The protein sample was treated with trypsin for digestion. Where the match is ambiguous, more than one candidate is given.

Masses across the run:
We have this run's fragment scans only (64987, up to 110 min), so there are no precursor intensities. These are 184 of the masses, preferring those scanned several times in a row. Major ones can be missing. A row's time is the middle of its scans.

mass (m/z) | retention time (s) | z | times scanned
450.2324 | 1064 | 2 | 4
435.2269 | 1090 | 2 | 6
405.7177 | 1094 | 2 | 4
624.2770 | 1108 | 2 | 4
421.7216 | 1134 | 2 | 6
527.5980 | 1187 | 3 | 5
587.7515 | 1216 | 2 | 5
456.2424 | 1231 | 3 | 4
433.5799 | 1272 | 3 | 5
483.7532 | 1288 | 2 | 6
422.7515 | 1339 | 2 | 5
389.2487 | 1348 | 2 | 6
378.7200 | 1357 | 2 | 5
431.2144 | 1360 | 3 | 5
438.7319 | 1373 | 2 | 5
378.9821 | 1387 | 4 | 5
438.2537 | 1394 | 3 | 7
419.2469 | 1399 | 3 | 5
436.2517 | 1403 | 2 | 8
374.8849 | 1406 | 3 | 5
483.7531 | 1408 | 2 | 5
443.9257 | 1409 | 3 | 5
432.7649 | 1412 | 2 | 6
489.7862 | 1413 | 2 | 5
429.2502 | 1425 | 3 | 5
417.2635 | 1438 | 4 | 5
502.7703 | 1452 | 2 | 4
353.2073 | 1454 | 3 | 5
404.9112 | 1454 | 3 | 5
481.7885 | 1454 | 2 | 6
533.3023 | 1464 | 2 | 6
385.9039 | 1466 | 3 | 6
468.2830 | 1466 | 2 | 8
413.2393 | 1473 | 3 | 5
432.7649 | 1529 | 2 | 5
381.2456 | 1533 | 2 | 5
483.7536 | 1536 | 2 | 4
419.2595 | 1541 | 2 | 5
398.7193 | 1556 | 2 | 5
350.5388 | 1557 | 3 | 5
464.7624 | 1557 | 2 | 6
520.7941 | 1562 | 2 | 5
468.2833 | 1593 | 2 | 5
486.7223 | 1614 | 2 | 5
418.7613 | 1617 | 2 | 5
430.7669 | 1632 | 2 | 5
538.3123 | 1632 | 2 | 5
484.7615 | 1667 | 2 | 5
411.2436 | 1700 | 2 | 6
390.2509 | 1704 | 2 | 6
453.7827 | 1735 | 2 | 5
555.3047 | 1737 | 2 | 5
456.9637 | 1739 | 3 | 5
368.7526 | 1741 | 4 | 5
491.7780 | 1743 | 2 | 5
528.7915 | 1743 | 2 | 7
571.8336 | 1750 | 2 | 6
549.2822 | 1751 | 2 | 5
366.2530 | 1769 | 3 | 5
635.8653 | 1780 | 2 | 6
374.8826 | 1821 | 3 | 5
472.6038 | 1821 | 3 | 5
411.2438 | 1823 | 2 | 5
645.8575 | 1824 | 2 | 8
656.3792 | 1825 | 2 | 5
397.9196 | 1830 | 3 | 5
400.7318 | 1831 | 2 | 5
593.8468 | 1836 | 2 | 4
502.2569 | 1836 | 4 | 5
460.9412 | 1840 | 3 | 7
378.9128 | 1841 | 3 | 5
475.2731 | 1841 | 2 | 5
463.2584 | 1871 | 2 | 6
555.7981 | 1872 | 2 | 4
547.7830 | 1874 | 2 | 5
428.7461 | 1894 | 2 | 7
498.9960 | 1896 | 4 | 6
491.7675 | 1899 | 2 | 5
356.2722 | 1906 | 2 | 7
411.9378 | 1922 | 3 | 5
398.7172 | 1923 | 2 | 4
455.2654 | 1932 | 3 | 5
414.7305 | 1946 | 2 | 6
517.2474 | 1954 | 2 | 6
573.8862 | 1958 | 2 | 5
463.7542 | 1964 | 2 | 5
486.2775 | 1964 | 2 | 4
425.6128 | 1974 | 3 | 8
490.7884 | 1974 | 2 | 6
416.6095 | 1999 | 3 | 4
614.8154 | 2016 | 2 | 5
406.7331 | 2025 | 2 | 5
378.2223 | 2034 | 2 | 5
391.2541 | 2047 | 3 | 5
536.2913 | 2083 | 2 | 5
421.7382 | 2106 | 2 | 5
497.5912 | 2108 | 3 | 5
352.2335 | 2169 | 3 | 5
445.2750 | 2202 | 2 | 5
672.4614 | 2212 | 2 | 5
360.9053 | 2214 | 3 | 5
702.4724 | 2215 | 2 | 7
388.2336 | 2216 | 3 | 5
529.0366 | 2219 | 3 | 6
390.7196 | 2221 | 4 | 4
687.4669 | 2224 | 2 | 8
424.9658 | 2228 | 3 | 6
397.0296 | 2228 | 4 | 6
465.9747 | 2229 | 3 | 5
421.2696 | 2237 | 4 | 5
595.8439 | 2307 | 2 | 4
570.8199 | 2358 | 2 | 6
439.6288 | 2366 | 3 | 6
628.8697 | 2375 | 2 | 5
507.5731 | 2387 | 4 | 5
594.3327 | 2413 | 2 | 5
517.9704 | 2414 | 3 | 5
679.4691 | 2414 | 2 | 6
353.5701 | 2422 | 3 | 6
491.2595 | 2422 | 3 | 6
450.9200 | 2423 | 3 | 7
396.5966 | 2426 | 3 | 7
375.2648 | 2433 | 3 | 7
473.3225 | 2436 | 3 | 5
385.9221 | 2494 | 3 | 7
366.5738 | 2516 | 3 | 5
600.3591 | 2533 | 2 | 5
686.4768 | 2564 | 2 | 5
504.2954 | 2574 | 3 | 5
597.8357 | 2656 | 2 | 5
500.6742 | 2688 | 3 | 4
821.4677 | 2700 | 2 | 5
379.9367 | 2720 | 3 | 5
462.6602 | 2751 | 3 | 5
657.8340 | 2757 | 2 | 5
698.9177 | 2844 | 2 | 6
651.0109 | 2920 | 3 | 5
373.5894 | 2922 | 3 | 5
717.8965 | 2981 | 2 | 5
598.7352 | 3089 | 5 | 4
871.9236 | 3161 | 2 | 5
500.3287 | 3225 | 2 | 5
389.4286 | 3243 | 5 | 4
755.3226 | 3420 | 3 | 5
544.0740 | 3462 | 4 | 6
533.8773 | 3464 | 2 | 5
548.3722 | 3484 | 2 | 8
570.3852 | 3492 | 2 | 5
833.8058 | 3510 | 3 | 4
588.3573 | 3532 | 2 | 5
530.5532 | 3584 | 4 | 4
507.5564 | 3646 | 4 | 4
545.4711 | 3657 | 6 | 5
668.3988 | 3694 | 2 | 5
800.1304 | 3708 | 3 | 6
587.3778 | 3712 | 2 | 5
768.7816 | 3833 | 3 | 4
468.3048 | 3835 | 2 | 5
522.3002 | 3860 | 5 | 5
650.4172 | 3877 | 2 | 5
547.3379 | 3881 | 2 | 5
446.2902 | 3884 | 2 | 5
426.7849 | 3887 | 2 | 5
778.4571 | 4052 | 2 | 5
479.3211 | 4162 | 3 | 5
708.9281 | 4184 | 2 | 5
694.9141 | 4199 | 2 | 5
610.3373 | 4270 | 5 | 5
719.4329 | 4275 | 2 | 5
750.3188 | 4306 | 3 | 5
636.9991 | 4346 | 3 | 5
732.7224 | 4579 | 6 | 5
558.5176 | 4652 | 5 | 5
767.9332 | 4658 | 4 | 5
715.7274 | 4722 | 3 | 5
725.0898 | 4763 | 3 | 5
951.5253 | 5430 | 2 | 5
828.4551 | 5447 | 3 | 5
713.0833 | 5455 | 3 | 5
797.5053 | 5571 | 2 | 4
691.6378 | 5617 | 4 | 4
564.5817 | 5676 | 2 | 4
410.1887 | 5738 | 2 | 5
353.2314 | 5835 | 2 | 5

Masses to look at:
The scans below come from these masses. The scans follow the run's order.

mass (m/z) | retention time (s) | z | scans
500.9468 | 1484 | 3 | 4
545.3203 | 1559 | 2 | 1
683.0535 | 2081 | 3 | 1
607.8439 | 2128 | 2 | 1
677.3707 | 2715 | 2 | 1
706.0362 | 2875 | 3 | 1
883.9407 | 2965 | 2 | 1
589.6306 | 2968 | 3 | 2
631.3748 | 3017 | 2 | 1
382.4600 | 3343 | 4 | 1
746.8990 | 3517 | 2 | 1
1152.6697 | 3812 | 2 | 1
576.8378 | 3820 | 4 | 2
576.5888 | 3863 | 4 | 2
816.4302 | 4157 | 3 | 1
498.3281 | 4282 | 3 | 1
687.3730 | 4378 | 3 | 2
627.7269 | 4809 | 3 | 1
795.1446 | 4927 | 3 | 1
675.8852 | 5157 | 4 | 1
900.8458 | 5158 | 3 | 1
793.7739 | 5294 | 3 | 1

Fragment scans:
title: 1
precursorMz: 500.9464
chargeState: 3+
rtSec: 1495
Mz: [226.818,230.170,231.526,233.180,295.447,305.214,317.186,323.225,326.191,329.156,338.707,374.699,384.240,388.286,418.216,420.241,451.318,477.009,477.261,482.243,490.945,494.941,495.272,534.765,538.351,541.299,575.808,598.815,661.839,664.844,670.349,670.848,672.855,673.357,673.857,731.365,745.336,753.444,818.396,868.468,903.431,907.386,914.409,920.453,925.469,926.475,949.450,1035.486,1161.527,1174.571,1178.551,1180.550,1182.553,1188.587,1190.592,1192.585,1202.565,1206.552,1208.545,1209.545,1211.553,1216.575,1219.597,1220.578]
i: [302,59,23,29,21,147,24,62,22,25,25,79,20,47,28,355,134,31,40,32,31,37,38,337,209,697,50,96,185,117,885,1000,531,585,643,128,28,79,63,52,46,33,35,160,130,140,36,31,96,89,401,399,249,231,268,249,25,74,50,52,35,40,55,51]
Potential peptides:
* [+304.2071]-N[+0.9840]GRDSQSK[+304.2071] - very high
Peak assignments: 451.32 (y1); 538.35 (y2); 753.44 (y4); 868.47 (y5); 541.30 (y7^2+); 420.24 (b1); 477.26 (b2); 317.19 (b3^2+); 374.70 (b4^2+); 418.22 (b5^2+); 482.24 (b6^2+); 731.37 (b4-17); 818.40 (b5-17); 494.94 (prec-18^3+); 495.27 (prec-17^3+); 305.21 (tag ion)

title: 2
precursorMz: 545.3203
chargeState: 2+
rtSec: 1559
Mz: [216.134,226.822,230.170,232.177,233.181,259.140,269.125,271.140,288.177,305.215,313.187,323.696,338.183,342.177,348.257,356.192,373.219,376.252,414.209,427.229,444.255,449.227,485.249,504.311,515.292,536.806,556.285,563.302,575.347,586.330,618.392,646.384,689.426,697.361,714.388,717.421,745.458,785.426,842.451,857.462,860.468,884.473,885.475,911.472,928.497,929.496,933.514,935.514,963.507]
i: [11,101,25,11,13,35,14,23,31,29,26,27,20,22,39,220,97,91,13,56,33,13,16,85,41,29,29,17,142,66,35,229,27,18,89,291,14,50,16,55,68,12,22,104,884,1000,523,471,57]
Potential peptides:
* [+304.2071]-AQAAAPTR - very high
Peak assignments: 373.22 (y3); 444.26 (y4); 515.29 (y5); 586.33 (y6); 714.39 (y7); 376.25 (b1); 504.31 (b2); 575.35 (b3); 646.38 (b4); 717.42 (b5); 259.14 (y2-17); 356.19 (y3-17); 427.23 (y4-17); 697.36 (y7-17); 348.26 (a1); 618.39 (a4); 689.43 (a5); 536.81 (prec-17^2+); 271.14 (QAA internal); 342.18 (QAAA internal); 305.22 (tag ion)

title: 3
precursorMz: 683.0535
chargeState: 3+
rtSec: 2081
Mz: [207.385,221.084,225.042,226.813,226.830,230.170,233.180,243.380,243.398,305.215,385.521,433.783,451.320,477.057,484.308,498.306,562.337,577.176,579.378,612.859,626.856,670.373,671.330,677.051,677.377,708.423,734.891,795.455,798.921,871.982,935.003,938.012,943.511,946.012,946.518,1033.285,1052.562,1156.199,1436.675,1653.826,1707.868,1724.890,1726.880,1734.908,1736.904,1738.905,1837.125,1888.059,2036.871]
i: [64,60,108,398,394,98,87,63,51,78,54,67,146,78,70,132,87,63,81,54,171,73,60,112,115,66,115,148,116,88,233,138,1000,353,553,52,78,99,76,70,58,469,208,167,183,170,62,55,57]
Potential peptides:
* [+304.2071]-K[+304.2071]EEQESEQK[+304.2071] - very high
Peak assignments: 451.32 (y1); 579.38 (y2); 708.42 (y3); 795.46 (y4); 1052.56 (y6); 433.78 (b2^2+); 498.31 (b3^2+); 562.34 (b4^2+); 626.86 (b5^2+); 670.37 (b6^2+); 734.89 (b7^2+); 798.92 (b8^2+); 677.05 (prec-18^3+); 677.38 (prec-17^3+); 305.22 (tag ion)

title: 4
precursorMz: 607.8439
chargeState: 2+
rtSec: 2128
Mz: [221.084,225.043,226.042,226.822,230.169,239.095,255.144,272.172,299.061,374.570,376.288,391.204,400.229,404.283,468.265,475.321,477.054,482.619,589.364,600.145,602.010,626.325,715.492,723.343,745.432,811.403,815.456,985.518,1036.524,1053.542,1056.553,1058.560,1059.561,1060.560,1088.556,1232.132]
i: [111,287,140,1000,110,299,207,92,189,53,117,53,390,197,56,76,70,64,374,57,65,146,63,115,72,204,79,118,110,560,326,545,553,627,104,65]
Potential peptides:
* [+304.2071]-VANPEGAPR - very high
Peak assignments: 272.17 (y2); 400.23 (y4); 626.33 (y6); 811.40 (y8); 404.28 (b1); 475.32 (b2); 589.36 (b3); 815.46 (b5); 255.14 (y2-17); 723.34 (y7-17); 376.29 (a1)

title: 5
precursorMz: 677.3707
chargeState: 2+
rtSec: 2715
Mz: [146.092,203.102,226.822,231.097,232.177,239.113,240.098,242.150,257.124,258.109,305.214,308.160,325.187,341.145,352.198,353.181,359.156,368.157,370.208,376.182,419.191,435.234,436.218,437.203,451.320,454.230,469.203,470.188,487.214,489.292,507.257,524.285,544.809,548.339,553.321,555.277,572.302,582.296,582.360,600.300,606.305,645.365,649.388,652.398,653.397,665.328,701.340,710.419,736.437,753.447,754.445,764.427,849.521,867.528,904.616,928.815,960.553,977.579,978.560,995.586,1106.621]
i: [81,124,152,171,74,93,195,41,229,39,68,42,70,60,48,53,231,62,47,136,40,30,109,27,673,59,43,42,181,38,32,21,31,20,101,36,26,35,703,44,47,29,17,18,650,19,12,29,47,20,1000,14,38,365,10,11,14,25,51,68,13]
Potential peptides:
* TEQQLTAMK[+304.2071] - very high
Peak assignments: 451.32 (y1); 582.36 (y2); 653.40 (y3); 754.45 (y4); 867.53 (y5); 995.59 (y6); 231.10 (b2); 359.16 (b3); 487.21 (b4); 600.30 (b5); 701.34 (b6); 736.44 (y4-18); 849.52 (y5-18); 977.58 (y6-18); 978.56 (y6-17); 489.29 (y6-18^2+); 1106.62 (y7-17); 553.32 (y7-18^2+); 341.15 (b3-18); 469.20 (b4-18); 470.19 (b4-17); 203.10 (a2); 572.30 (a5); 240.10 (EQ-18 internal); 242.15 (QL internal); 257.12 (QQ internal); 258.11 (EQ internal); 370.21 (QQL internal); 305.21 (tag ion)

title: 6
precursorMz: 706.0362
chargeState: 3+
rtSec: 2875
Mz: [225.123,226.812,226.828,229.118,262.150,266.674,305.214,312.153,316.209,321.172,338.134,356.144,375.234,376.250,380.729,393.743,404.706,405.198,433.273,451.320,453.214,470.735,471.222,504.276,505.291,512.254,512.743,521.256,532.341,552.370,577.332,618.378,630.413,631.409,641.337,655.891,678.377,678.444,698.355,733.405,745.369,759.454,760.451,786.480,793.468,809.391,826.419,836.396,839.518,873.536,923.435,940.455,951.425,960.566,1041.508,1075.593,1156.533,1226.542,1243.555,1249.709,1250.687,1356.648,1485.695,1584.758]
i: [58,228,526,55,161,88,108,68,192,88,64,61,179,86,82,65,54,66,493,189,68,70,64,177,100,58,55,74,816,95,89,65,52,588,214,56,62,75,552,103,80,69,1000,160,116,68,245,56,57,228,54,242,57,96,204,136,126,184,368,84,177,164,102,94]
Potential peptides:
* [+304.2071]-QVVELSDTNQGHEISR - very high
Peak assignments: 262.15 (y2); 375.23 (y3); 504.28 (y4); 641.34 (y5); 321.17 (y5^2+); 698.36 (y6); 826.42 (y7); 940.46 (y8); 470.74 (y8^2+); 1041.51 (y9); 521.26 (y9^2+); 1156.53 (y10); 1243.56 (y11); 1356.65 (y12); 1485.70 (y13); 1584.76 (y14); 433.27 (b1); 532.34 (b2); 631.41 (b3); 760.45 (b4); 873.54 (b5); 960.57 (b6); 1075.59 (b7); 809.39 (y7-17); 404.71 (y7-18^2+); 405.20 (y7-17^2+); 923.44 (y8-17); 512.25 (y9-18^2+); 512.74 (y9-17^2+); 1226.54 (y11-17); 229.12 (VE internal); 305.21 (tag ion)

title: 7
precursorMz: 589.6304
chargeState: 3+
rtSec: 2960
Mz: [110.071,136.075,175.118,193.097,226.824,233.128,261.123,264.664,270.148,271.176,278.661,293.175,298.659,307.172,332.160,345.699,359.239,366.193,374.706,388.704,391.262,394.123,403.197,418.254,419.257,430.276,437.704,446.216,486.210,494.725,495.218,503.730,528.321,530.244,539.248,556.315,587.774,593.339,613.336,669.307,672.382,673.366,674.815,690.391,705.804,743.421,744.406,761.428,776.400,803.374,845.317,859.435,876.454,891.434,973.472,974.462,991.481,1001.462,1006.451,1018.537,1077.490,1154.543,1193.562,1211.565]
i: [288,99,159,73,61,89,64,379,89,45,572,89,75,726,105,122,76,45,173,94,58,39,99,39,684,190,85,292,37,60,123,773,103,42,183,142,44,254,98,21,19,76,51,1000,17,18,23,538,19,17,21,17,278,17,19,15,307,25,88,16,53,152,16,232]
Potential peptides:
* [+304.2071]-NHGYDDAPYAALR - very high
Peak assignments: 175.12 (y1); 359.24 (y3); 430.28 (y4); 593.34 (y5); 690.39 (y6); 345.70 (y6^2+); 761.43 (y7); 876.45 (y8); 991.48 (y9); 1154.54 (y10); 1211.57 (y11); 674.82 (y12^2+); 419.26 (b1); 556.32 (b2); 278.66 (b2^2+); 613.34 (b3); 307.17 (b3^2+); 776.40 (b4); 388.70 (b4^2+); 446.22 (b5^2+); 1006.45 (b6); 503.73 (b6^2+); 1077.49 (b7); 539.25 (b7^2+); 587.77 (b8^2+); 669.31 (b9^2+); 271.18 (y2-17); 673.37 (y6-17); 744.41 (y7-17); 859.44 (y8-17); 973.47 (y9-18); 974.46 (y9-17); 1193.56 (y11-18); 270.15 (b2-17^2+); 298.66 (b3-17^2+); 437.70 (b5-17^2+); 494.73 (b6-18^2+); 495.22 (b6-17^2+); 530.24 (b7-18^2+); 391.26 (a1); 528.32 (a2); 233.13 (PY-28 internal); 261.12 (PY internal); 332.16 (APY internal); 394.12 (YDD internal); 403.20 (APYA internal); 110.07 (immonium H); 136.08 (immonium Y)

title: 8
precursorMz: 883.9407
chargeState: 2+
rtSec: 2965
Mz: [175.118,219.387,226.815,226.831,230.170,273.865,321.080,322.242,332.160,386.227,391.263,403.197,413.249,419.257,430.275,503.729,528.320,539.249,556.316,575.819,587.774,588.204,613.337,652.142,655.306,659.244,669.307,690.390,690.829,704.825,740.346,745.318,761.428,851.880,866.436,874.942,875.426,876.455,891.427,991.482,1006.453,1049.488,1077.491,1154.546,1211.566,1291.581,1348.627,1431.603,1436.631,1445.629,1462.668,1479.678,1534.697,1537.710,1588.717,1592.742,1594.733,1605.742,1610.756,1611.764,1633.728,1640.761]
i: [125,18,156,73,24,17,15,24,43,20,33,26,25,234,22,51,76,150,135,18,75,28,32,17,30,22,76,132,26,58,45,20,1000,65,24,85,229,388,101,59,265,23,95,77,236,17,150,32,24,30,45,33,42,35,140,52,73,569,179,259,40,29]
The same neutral mass as scan 7, at another charge and at about the same time. Recurring here: that scan's y1, y4, y6, y7, y8, y9, y10 and y11.
Potential peptides:
* [+304.2071]-NHGYDDAPYAALR - very high
Peak assignments: 175.12 (y1); 430.28 (y4); 690.39 (y6); 761.43 (y7); 876.46 (y8); 991.48 (y9); 1154.55 (y10); 1211.57 (y11); 1348.63 (y12); 419.26 (b1); 556.32 (b2); 613.34 (b3); 891.43 (b5); 1006.45 (b6); 503.73 (b6^2+); 1077.49 (b7); 539.25 (b7^2+); 587.77 (b8^2+); 669.31 (b9^2+); 704.83 (b10^2+); 1479.68 (b11); 740.35 (b11^2+); 413.25 (y4-17); 391.26 (a1); 528.32 (a2); 1049.49 (a7); 874.94 (prec-18^2+); 875.43 (prec-17^2+); 332.16 (APY internal); 403.20 (APYA internal)

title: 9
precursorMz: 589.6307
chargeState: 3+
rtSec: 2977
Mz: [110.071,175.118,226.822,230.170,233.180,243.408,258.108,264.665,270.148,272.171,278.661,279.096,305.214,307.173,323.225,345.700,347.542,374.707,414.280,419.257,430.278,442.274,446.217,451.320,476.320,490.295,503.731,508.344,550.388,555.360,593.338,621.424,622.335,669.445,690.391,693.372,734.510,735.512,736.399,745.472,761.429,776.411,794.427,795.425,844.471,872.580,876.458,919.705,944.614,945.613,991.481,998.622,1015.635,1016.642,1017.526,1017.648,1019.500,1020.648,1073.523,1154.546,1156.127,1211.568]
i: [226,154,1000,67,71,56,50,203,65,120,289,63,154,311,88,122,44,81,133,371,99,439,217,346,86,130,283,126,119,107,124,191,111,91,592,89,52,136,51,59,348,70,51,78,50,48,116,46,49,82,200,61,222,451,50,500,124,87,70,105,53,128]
Same precursor as scan 7 and at about the same time. The peaks in common include scan 7's y5, y6, y6^2+, y7, y8, y9, y10 and y11.
Potential peptides:
* [+304.2071]-NHGYDDAPYAALR - very high
Peak assignments: 175.12 (y1); 430.28 (y4); 593.34 (y5); 690.39 (y6); 345.70 (y6^2+); 761.43 (y7); 876.46 (y8); 991.48 (y9); 1154.55 (y10); 1211.57 (y11); 419.26 (b1); 278.66 (b2^2+); 307.17 (b3^2+); 446.22 (b5^2+); 503.73 (b6^2+); 270.15 (b2-17^2+); 110.07 (immonium H); 305.21 (tag ion)

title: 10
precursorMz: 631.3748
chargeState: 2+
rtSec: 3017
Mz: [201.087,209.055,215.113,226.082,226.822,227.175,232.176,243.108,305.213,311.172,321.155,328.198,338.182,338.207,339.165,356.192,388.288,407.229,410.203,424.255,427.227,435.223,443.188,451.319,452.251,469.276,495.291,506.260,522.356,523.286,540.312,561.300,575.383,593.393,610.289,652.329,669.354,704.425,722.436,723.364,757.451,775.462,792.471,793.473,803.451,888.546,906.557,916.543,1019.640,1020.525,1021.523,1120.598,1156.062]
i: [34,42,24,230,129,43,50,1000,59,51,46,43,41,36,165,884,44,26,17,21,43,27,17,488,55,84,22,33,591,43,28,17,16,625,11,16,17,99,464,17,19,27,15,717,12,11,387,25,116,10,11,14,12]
Potential peptides:
* NQLLAEAAK[+304.2071] - very high
Peak assignments: 451.32 (y1); 522.36 (y2); 593.39 (y3); 722.44 (y4); 793.47 (y5); 906.56 (y6); 1019.64 (y7); 243.11 (b2); 356.19 (b3); 469.28 (b4); 540.31 (b5); 669.35 (b6); 575.38 (y3-18); 704.43 (y4-18); 775.46 (y5-18); 888.55 (y6-18); 226.08 (b2-17); 338.18 (b3-18); 339.17 (b3-17); 452.25 (b4-17); 523.29 (b5-17); 652.33 (b6-17); 723.36 (b7-17); 215.11 (a2); 328.20 (a3); 201.09 (AE internal); 227.18 (LL internal); 305.21 (tag ion)

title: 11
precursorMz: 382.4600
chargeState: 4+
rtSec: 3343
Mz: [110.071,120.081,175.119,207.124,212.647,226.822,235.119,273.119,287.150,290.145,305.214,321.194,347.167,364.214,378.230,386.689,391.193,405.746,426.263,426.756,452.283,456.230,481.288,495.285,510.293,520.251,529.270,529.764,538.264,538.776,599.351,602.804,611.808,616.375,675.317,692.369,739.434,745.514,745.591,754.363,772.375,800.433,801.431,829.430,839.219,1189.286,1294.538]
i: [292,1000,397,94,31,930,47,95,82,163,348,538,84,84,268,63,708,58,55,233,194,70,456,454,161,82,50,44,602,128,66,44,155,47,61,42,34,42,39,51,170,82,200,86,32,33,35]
Potential peptides:
* [+304.2071]-FFRPHFTDR - very high
Peak assignments: 175.12 (y1); 290.15 (y2); 391.19 (y3); 538.26 (y4); 675.32 (y5); 772.38 (y6); 386.69 (y6^2+); 452.28 (b1); 599.35 (b2); 378.23 (b3^2+); 426.76 (b4^2+); 495.29 (b5^2+); 273.12 (y2-17); 520.25 (y4-18); 754.36 (y6-18); 456.23 (y7-17^2+); 529.27 (y8-18^2+); 529.76 (y8-17^2+); 207.12 (PH-28 internal); 235.12 (PH internal); 110.07 (immonium H); 120.08 (immonium F); 305.21 (tag ion)

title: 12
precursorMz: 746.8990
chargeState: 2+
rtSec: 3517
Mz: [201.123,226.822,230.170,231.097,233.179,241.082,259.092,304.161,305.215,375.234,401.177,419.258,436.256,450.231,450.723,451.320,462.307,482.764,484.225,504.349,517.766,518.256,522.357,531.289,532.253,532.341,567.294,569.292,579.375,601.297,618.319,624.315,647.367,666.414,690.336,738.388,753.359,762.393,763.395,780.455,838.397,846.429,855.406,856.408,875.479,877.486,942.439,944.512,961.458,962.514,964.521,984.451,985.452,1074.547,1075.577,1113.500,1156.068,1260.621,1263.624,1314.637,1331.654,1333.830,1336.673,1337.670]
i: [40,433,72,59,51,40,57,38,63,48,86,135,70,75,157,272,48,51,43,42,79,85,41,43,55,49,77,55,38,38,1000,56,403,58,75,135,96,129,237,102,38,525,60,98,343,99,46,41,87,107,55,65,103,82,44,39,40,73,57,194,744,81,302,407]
Potential peptides:
* [+304.2071]-NIDIDSLNER - very high
Peak assignments: 304.16 (y2); 531.29 (y4); 618.32 (y5); 846.43 (y7); 961.46 (y8); 1074.55 (y9); 419.26 (b1); 532.34 (b2); 647.37 (b3); 875.48 (b5); 962.51 (b6); 401.18 (y3-17); 601.30 (y5-17); 504.35 (a2); 738.39 (prec-17^2+); 305.22 (tag ion)
Likely also present: [+304.2071]-MMGETEEETLNSQK[+304.2071] [z=3] - 451.32 (y1); 567.29 (b2); 579.38 (y2); 624.32 (b3); 666.41 (y3); 753.36 (b4); 780.46 (y4)

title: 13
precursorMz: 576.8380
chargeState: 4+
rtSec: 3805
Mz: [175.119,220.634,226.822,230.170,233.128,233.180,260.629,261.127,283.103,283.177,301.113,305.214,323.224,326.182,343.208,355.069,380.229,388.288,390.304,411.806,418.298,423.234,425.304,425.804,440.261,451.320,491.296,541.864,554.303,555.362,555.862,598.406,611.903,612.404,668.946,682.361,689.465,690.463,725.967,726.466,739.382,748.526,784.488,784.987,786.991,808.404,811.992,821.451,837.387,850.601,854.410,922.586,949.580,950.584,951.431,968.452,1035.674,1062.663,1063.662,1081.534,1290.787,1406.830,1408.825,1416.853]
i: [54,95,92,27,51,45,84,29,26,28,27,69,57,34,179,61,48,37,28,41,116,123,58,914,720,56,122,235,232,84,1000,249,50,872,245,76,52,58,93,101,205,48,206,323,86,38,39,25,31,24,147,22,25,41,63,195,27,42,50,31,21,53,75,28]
Potential peptides:
* [+304.2071]-IK[+304.2071]PYLLNN[+0.9840]GQNPPAR - very high
Peak assignments: 175.12 (y1); 343.21 (y3); 440.26 (y4); 220.63 (y4^2+); 554.30 (y5); 682.36 (y6); 739.38 (y7); 854.41 (y8); 968.45 (y9); 1081.53 (y10); 418.30 (b1); 850.60 (b2); 425.80 (b2^2+); 555.86 (b4^2+); 612.40 (b5^2+); 668.95 (b6^2+); 725.97 (b7^2+); 811.99 (b9^2+); 326.18 (y3-17); 423.23 (y4-17); 837.39 (y8-17); 951.43 (y9-17); 390.30 (a1); 301.11 (N[+0.9840]GQ internal); 305.21 (tag ion); 726.47 (b7^2+ isotope)

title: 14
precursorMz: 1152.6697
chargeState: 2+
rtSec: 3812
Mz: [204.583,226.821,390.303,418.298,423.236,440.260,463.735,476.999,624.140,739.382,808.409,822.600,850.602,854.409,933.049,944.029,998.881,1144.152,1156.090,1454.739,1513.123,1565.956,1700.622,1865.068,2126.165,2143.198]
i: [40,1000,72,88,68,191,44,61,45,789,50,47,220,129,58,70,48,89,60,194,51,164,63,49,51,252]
Same neutral mass as scan 13, in a different charge state and at about the same time. The peaks in common include that scan's b1, b2, y4, y7 and y8.
Potential peptides:
* [+304.2071]-IK[+304.2071]PYLLNN[+0.9840]GQNPPAR - high
Peak assignments: 440.26 (y4); 739.38 (y7); 854.41 (y8); 1454.74 (y13); 944.03 (y14^2+); 418.30 (b1); 850.60 (b2); 1565.96 (b8); 1865.07 (b11); 933.05 (b11^2+); 423.24 (y4-17); 390.30 (a1); 822.60 (a2); 1144.15 (prec-17^2+)

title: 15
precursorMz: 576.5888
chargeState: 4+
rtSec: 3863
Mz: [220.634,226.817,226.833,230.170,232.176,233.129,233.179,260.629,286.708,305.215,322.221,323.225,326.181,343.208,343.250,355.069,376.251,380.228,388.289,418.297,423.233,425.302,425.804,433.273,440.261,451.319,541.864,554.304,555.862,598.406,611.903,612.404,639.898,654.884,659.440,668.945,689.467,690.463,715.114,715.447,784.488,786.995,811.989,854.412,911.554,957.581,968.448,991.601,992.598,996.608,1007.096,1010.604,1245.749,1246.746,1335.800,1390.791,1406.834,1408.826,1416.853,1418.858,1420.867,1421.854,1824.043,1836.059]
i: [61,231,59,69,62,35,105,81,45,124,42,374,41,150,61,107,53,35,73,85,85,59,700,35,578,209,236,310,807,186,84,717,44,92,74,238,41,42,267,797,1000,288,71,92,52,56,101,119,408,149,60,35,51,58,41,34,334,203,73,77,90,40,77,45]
Against scan 13, the neutral mass is about 1.00 Da lighter. Shared peaks include that scan's b2^2+, b4^2+, b5^2+, b6^2+, y3, y4, y4^2+ and y5.
Potential peptides:
* [+304.2071]-IK[+304.2071]PYLLNNGQNPPAR - high
Peak assignments: 343.21 (y3); 440.26 (y4); 220.63 (y4^2+); 554.30 (y5); 418.30 (b1); 425.80 (b2^2+); 555.86 (b4^2+); 612.40 (b5^2+); 668.95 (b6^2+); 326.18 (y3-17); 423.23 (y4-17); 305.22 (tag ion)

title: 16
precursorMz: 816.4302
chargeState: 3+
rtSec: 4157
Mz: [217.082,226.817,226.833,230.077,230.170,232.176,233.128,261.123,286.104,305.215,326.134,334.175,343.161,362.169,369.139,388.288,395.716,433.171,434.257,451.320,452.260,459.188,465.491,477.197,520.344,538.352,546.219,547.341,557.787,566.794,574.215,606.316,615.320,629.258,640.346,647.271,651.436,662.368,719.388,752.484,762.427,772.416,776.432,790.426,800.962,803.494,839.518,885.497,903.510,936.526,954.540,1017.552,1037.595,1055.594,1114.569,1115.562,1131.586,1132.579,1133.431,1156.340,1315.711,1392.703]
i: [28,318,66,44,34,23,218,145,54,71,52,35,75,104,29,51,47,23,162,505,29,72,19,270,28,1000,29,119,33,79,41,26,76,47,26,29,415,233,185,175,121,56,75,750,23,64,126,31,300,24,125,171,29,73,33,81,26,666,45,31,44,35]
Potential peptides:
* [+304.2071]-EIDGALNDPYTDSTLSK[+304.2071] - very high
Peak assignments: 451.32 (y1); 538.35 (y2); 651.44 (y3); 752.48 (y4); 839.52 (y5); 954.54 (y6); 1055.59 (y7); 1315.71 (y9); 434.26 (b1); 547.34 (b2); 662.37 (b3); 719.39 (b4); 790.43 (b5); 903.51 (b6); 1017.55 (b7); 1132.58 (b8); 1392.70 (b10); 520.34 (y2-18); 936.53 (y6-18); 772.42 (b5-18); 885.50 (b6-18); 1114.57 (b8-18); 1115.56 (b8-17); 762.43 (a5); 217.08 (TD internal); 230.08 (ND internal); 233.13 (PY-28 internal); 261.12 (PY internal); 343.16 (LND internal); 362.17 (PYT internal); 477.20 (DPYT internal); 305.22 (tag ion)

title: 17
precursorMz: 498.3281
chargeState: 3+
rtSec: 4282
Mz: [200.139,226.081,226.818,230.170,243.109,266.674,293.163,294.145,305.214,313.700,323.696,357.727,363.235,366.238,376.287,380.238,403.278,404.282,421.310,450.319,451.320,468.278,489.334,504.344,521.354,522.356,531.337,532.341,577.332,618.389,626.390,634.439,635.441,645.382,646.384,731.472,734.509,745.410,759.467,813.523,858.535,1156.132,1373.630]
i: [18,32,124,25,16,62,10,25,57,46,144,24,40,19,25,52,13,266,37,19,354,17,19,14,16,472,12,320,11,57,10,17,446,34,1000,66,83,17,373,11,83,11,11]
Potential peptides:
* [+304.2071]-VQNLVLAK[+304.2071] - very high
Peak assignments: 451.32 (y1); 522.36 (y2); 635.44 (y3); 734.51 (y4); 404.28 (b1); 532.34 (b2); 646.38 (b3); 759.47 (b4); 858.54 (b5); 376.29 (a1); 504.34 (a2); 618.39 (a3); 731.47 (a4); 243.11 (QN internal); 305.21 (tag ion)

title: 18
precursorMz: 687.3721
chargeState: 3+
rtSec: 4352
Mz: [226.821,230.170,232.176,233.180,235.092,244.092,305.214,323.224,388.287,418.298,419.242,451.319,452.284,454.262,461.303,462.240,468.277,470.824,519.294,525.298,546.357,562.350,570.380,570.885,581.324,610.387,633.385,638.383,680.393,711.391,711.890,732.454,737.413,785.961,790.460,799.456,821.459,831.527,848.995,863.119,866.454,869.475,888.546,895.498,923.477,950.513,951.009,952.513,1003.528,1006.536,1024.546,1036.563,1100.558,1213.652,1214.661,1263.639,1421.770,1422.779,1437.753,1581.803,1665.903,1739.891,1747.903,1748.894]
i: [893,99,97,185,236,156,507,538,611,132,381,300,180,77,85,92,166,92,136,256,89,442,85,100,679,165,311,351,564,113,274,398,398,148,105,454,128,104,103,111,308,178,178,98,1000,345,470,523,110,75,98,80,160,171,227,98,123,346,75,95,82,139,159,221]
Potential peptides:
* [+304.2071]-FEVGEGIEK[+304.2071]VETD - very high
Peak assignments: 235.09 (y2); 895.50 (y5); 1024.55 (y6); 452.28 (b1); 581.32 (b2); 680.39 (b3); 737.41 (b4); 866.45 (b5); 923.48 (b6); 1036.56 (b7); 799.46 (b9^2+); 849.00 (b10^2+); 1006.54 (y6-18); 244.09 (GEG internal); 732.45 (GIEK[+304.2071] internal); 790.46 (EK[+304.2071]VE internal); 305.21 (tag ion)

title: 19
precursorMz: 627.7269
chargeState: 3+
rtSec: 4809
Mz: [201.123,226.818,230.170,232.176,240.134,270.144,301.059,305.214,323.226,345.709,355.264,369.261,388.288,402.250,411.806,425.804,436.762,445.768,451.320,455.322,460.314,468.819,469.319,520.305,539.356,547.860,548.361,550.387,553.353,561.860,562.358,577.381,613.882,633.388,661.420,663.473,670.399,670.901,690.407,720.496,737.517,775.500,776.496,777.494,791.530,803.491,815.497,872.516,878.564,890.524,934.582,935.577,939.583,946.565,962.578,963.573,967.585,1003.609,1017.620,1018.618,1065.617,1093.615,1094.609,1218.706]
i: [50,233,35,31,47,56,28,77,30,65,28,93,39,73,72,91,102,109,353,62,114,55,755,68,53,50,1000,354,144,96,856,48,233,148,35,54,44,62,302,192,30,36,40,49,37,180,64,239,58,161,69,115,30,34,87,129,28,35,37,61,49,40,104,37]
Potential peptides:
* [+304.2071]-GTGLGLSISAGIVK[+304.2071] - very high
Peak assignments: 451.32 (y1); 550.39 (y2); 663.47 (y3); 720.50 (y4); 791.53 (y5); 878.56 (y6); 520.31 (b3); 633.39 (b4); 690.41 (b5); 803.49 (b6); 890.52 (b7); 1003.61 (b8); 1218.71 (b11); 872.52 (b7-18); 775.50 (a6); 305.21 (tag ion)

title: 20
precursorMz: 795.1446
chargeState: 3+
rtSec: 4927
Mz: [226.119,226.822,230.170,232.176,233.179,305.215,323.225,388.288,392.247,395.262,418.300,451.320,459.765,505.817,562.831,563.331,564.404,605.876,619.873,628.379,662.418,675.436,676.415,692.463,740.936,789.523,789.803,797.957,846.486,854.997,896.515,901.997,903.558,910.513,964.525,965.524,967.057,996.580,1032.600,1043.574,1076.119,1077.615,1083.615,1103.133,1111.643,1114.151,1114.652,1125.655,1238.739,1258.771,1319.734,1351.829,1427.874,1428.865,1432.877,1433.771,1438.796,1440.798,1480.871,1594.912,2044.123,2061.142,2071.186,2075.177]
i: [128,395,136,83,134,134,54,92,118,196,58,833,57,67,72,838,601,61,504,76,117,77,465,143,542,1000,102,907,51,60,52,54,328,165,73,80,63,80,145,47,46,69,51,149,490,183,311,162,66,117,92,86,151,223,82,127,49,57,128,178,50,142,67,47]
Potential peptides:
* [+304.2071]-SWK[+304.2071]DLLENPQLK[+304.2071] - very high
Peak assignments: 451.32 (y1); 564.40 (y2); 692.46 (y3); 395.26 (y4^2+); 903.56 (y5); 1032.60 (y6); 1258.77 (y8); 392.25 (b1); 505.82 (b3^2+); 1125.66 (b4); 563.33 (b4^2+); 1238.74 (b5); 619.87 (b5^2+); 1351.83 (b6); 676.42 (b6^2+); 1480.87 (b7); 740.94 (b7^2+); 1594.91 (b8); 797.96 (b8^2+); 846.49 (b9^2+); 910.51 (b10^2+); 967.06 (b11^2+); 675.44 (y3-17); 902.00 (b10-17^2+); 226.12 (PQ internal); 305.22 (tag ion)

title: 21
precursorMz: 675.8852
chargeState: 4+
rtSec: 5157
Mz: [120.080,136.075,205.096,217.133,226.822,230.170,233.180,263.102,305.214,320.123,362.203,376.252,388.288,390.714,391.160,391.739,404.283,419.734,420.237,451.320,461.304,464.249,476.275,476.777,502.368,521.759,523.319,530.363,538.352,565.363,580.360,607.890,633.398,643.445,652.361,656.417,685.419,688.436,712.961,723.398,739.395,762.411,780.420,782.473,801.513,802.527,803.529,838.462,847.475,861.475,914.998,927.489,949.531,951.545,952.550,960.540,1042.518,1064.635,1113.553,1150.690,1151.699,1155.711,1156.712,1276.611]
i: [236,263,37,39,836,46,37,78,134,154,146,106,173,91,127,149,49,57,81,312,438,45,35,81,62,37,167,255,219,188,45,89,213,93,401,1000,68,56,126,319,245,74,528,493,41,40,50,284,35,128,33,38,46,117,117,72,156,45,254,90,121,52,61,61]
Potential peptides:
* [+304.2071]-AFEAGFDAYLPK[+304.2071]PFSK[+304.2071] - very high
Peak assignments: 451.32 (y1); 538.35 (y2); 685.42 (y3); 782.47 (y4); 391.74 (y4^2+); 607.89 (y5^2+); 656.42 (y6^2+); 712.96 (y7^2+); 376.25 (b1); 523.32 (b2); 652.36 (b3); 723.40 (b4); 780.42 (b5); 927.49 (b6); 1042.52 (b7); 1113.55 (b8); 1276.61 (b9); 952.55 (y11-17^2+); 762.41 (b5-18); 205.10 (GF internal); 263.10 (FD internal); 320.12 (GFD internal); 391.16 (AGFD internal); 502.37 (PK[+304.2071]-28 internal); 530.36 (PK[+304.2071] internal); 643.45 (LPK[+304.2071] internal); 120.08 (immonium F); 136.08 (immonium Y); 305.21 (tag ion)

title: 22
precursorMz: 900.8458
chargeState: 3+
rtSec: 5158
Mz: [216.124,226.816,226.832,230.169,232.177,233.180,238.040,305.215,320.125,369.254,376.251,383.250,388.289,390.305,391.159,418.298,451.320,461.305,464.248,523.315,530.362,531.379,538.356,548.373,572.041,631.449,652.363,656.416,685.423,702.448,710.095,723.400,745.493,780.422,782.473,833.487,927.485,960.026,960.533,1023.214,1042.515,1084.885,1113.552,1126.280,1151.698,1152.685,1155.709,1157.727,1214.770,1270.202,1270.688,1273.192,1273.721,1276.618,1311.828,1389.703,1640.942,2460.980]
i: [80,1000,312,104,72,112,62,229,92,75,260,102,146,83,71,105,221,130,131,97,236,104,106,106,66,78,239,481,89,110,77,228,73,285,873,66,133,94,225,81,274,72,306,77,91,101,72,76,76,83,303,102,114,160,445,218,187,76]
Same neutral mass as scan 21, at another charge and at about the same time. The peaks in common include that scan's b7, b8, b9, y1, y2, y3, y4 and y6^2+.
Potential peptides:
* [+304.2071]-AFEAGFDAYLPK[+304.2071]PFSK[+304.2071] - very high
Peak assignments: 451.32 (y1); 538.36 (y2); 685.42 (y3); 782.47 (y4); 1214.77 (y5); 1311.83 (y6); 656.42 (y6^2+); 376.25 (b1); 523.32 (b2); 652.36 (b3); 723.40 (b4); 780.42 (b5); 927.49 (b6); 1042.52 (b7); 1113.55 (b8); 1276.62 (b9); 1389.70 (b10); 960.03 (b12^2+); 320.13 (GFD internal); 391.16 (AGFD internal); 530.36 (PK[+304.2071] internal); 305.22 (tag ion)

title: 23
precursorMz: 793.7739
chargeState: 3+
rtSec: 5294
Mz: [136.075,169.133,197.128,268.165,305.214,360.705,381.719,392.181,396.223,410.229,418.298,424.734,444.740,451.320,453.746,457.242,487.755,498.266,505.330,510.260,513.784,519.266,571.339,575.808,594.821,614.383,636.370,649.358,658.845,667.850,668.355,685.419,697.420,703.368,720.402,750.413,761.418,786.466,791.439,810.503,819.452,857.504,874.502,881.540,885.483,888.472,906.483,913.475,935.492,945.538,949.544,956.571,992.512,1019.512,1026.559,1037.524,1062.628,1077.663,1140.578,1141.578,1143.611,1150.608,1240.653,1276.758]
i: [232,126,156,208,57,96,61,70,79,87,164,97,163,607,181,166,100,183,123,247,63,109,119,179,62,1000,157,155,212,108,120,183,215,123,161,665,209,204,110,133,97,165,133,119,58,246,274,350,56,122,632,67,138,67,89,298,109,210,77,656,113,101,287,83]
Potential peptides:
* [+304.2071]-QDTLGSMLTTAVATAYK[+304.2071] - very high
Peak assignments: 451.32 (y1); 614.38 (y2); 685.42 (y3); 786.47 (y4); 857.50 (y5); 956.57 (y6); 819.45 (b5); 906.48 (b6); 1037.52 (b7); 1150.61 (b8); 888.47 (b6-18); 1019.51 (b7-18); 136.08 (immonium Y); 305.21 (tag ion)
Likely also present: [+304.2071]-NMVAAGSGITLLPALAVPPER [z=3] - 498.27 (y4); 720.40 (b4); 791.44 (b5); 935.49 (b7); 949.54 (y9); 992.51 (b8); 1062.63 (y10); 1276.76 (y12)

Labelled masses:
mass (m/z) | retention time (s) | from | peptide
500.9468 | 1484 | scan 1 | [+304.2071]-N[+0.9840]GRDSQSK[+304.2071]
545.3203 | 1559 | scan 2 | [+304.2071]-AQAAAPTR
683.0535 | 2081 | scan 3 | [+304.2071]-K[+304.2071]EEQESEQK[+304.2071]
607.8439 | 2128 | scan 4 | [+304.2071]-VANPEGAPR
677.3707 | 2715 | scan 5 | TEQQLTAMK[+304.2071]
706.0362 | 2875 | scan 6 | [+304.2071]-QVVELSDTNQGHEISR
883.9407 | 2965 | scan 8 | [+304.2071]-NHGYDDAPYAALR
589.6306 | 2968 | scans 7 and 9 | [+304.2071]-NHGYDDAPYAALR
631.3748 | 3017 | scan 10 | NQLLAEAAK[+304.2071]
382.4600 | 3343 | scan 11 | [+304.2071]-FFRPHFTDR
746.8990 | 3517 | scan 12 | [+304.2071]-NIDIDSLNER
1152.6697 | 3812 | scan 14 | [+304.2071]-IK[+304.2071]PYLLNN[+0.9840]GQNPPAR
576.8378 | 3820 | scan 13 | [+304.2071]-IK[+304.2071]PYLLNN[+0.9840]GQNPPAR
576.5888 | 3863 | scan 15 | [+304.2071]-IK[+304.2071]PYLLNNGQNPPAR
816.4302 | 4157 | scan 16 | [+304.2071]-EIDGALNDPYTDSTLSK[+304.2071]
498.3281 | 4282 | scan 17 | [+304.2071]-VQNLVLAK[+304.2071]
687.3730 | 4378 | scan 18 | [+304.2071]-FEVGEGIEK[+304.2071]VETD
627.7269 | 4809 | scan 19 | [+304.2071]-GTGLGLSISAGIVK[+304.2071]
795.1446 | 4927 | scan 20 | [+304.2071]-SWK[+304.2071]DLLENPQLK[+304.2071]
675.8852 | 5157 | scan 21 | [+304.2071]-AFEAGFDAYLPK[+304.2071]PFSK[+304.2071]
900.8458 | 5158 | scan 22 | [+304.2071]-AFEAGFDAYLPK[+304.2071]PFSK[+304.2071]
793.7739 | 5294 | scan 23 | [+304.2071]-QDTLGSMLTTAVATAYK[+304.2071]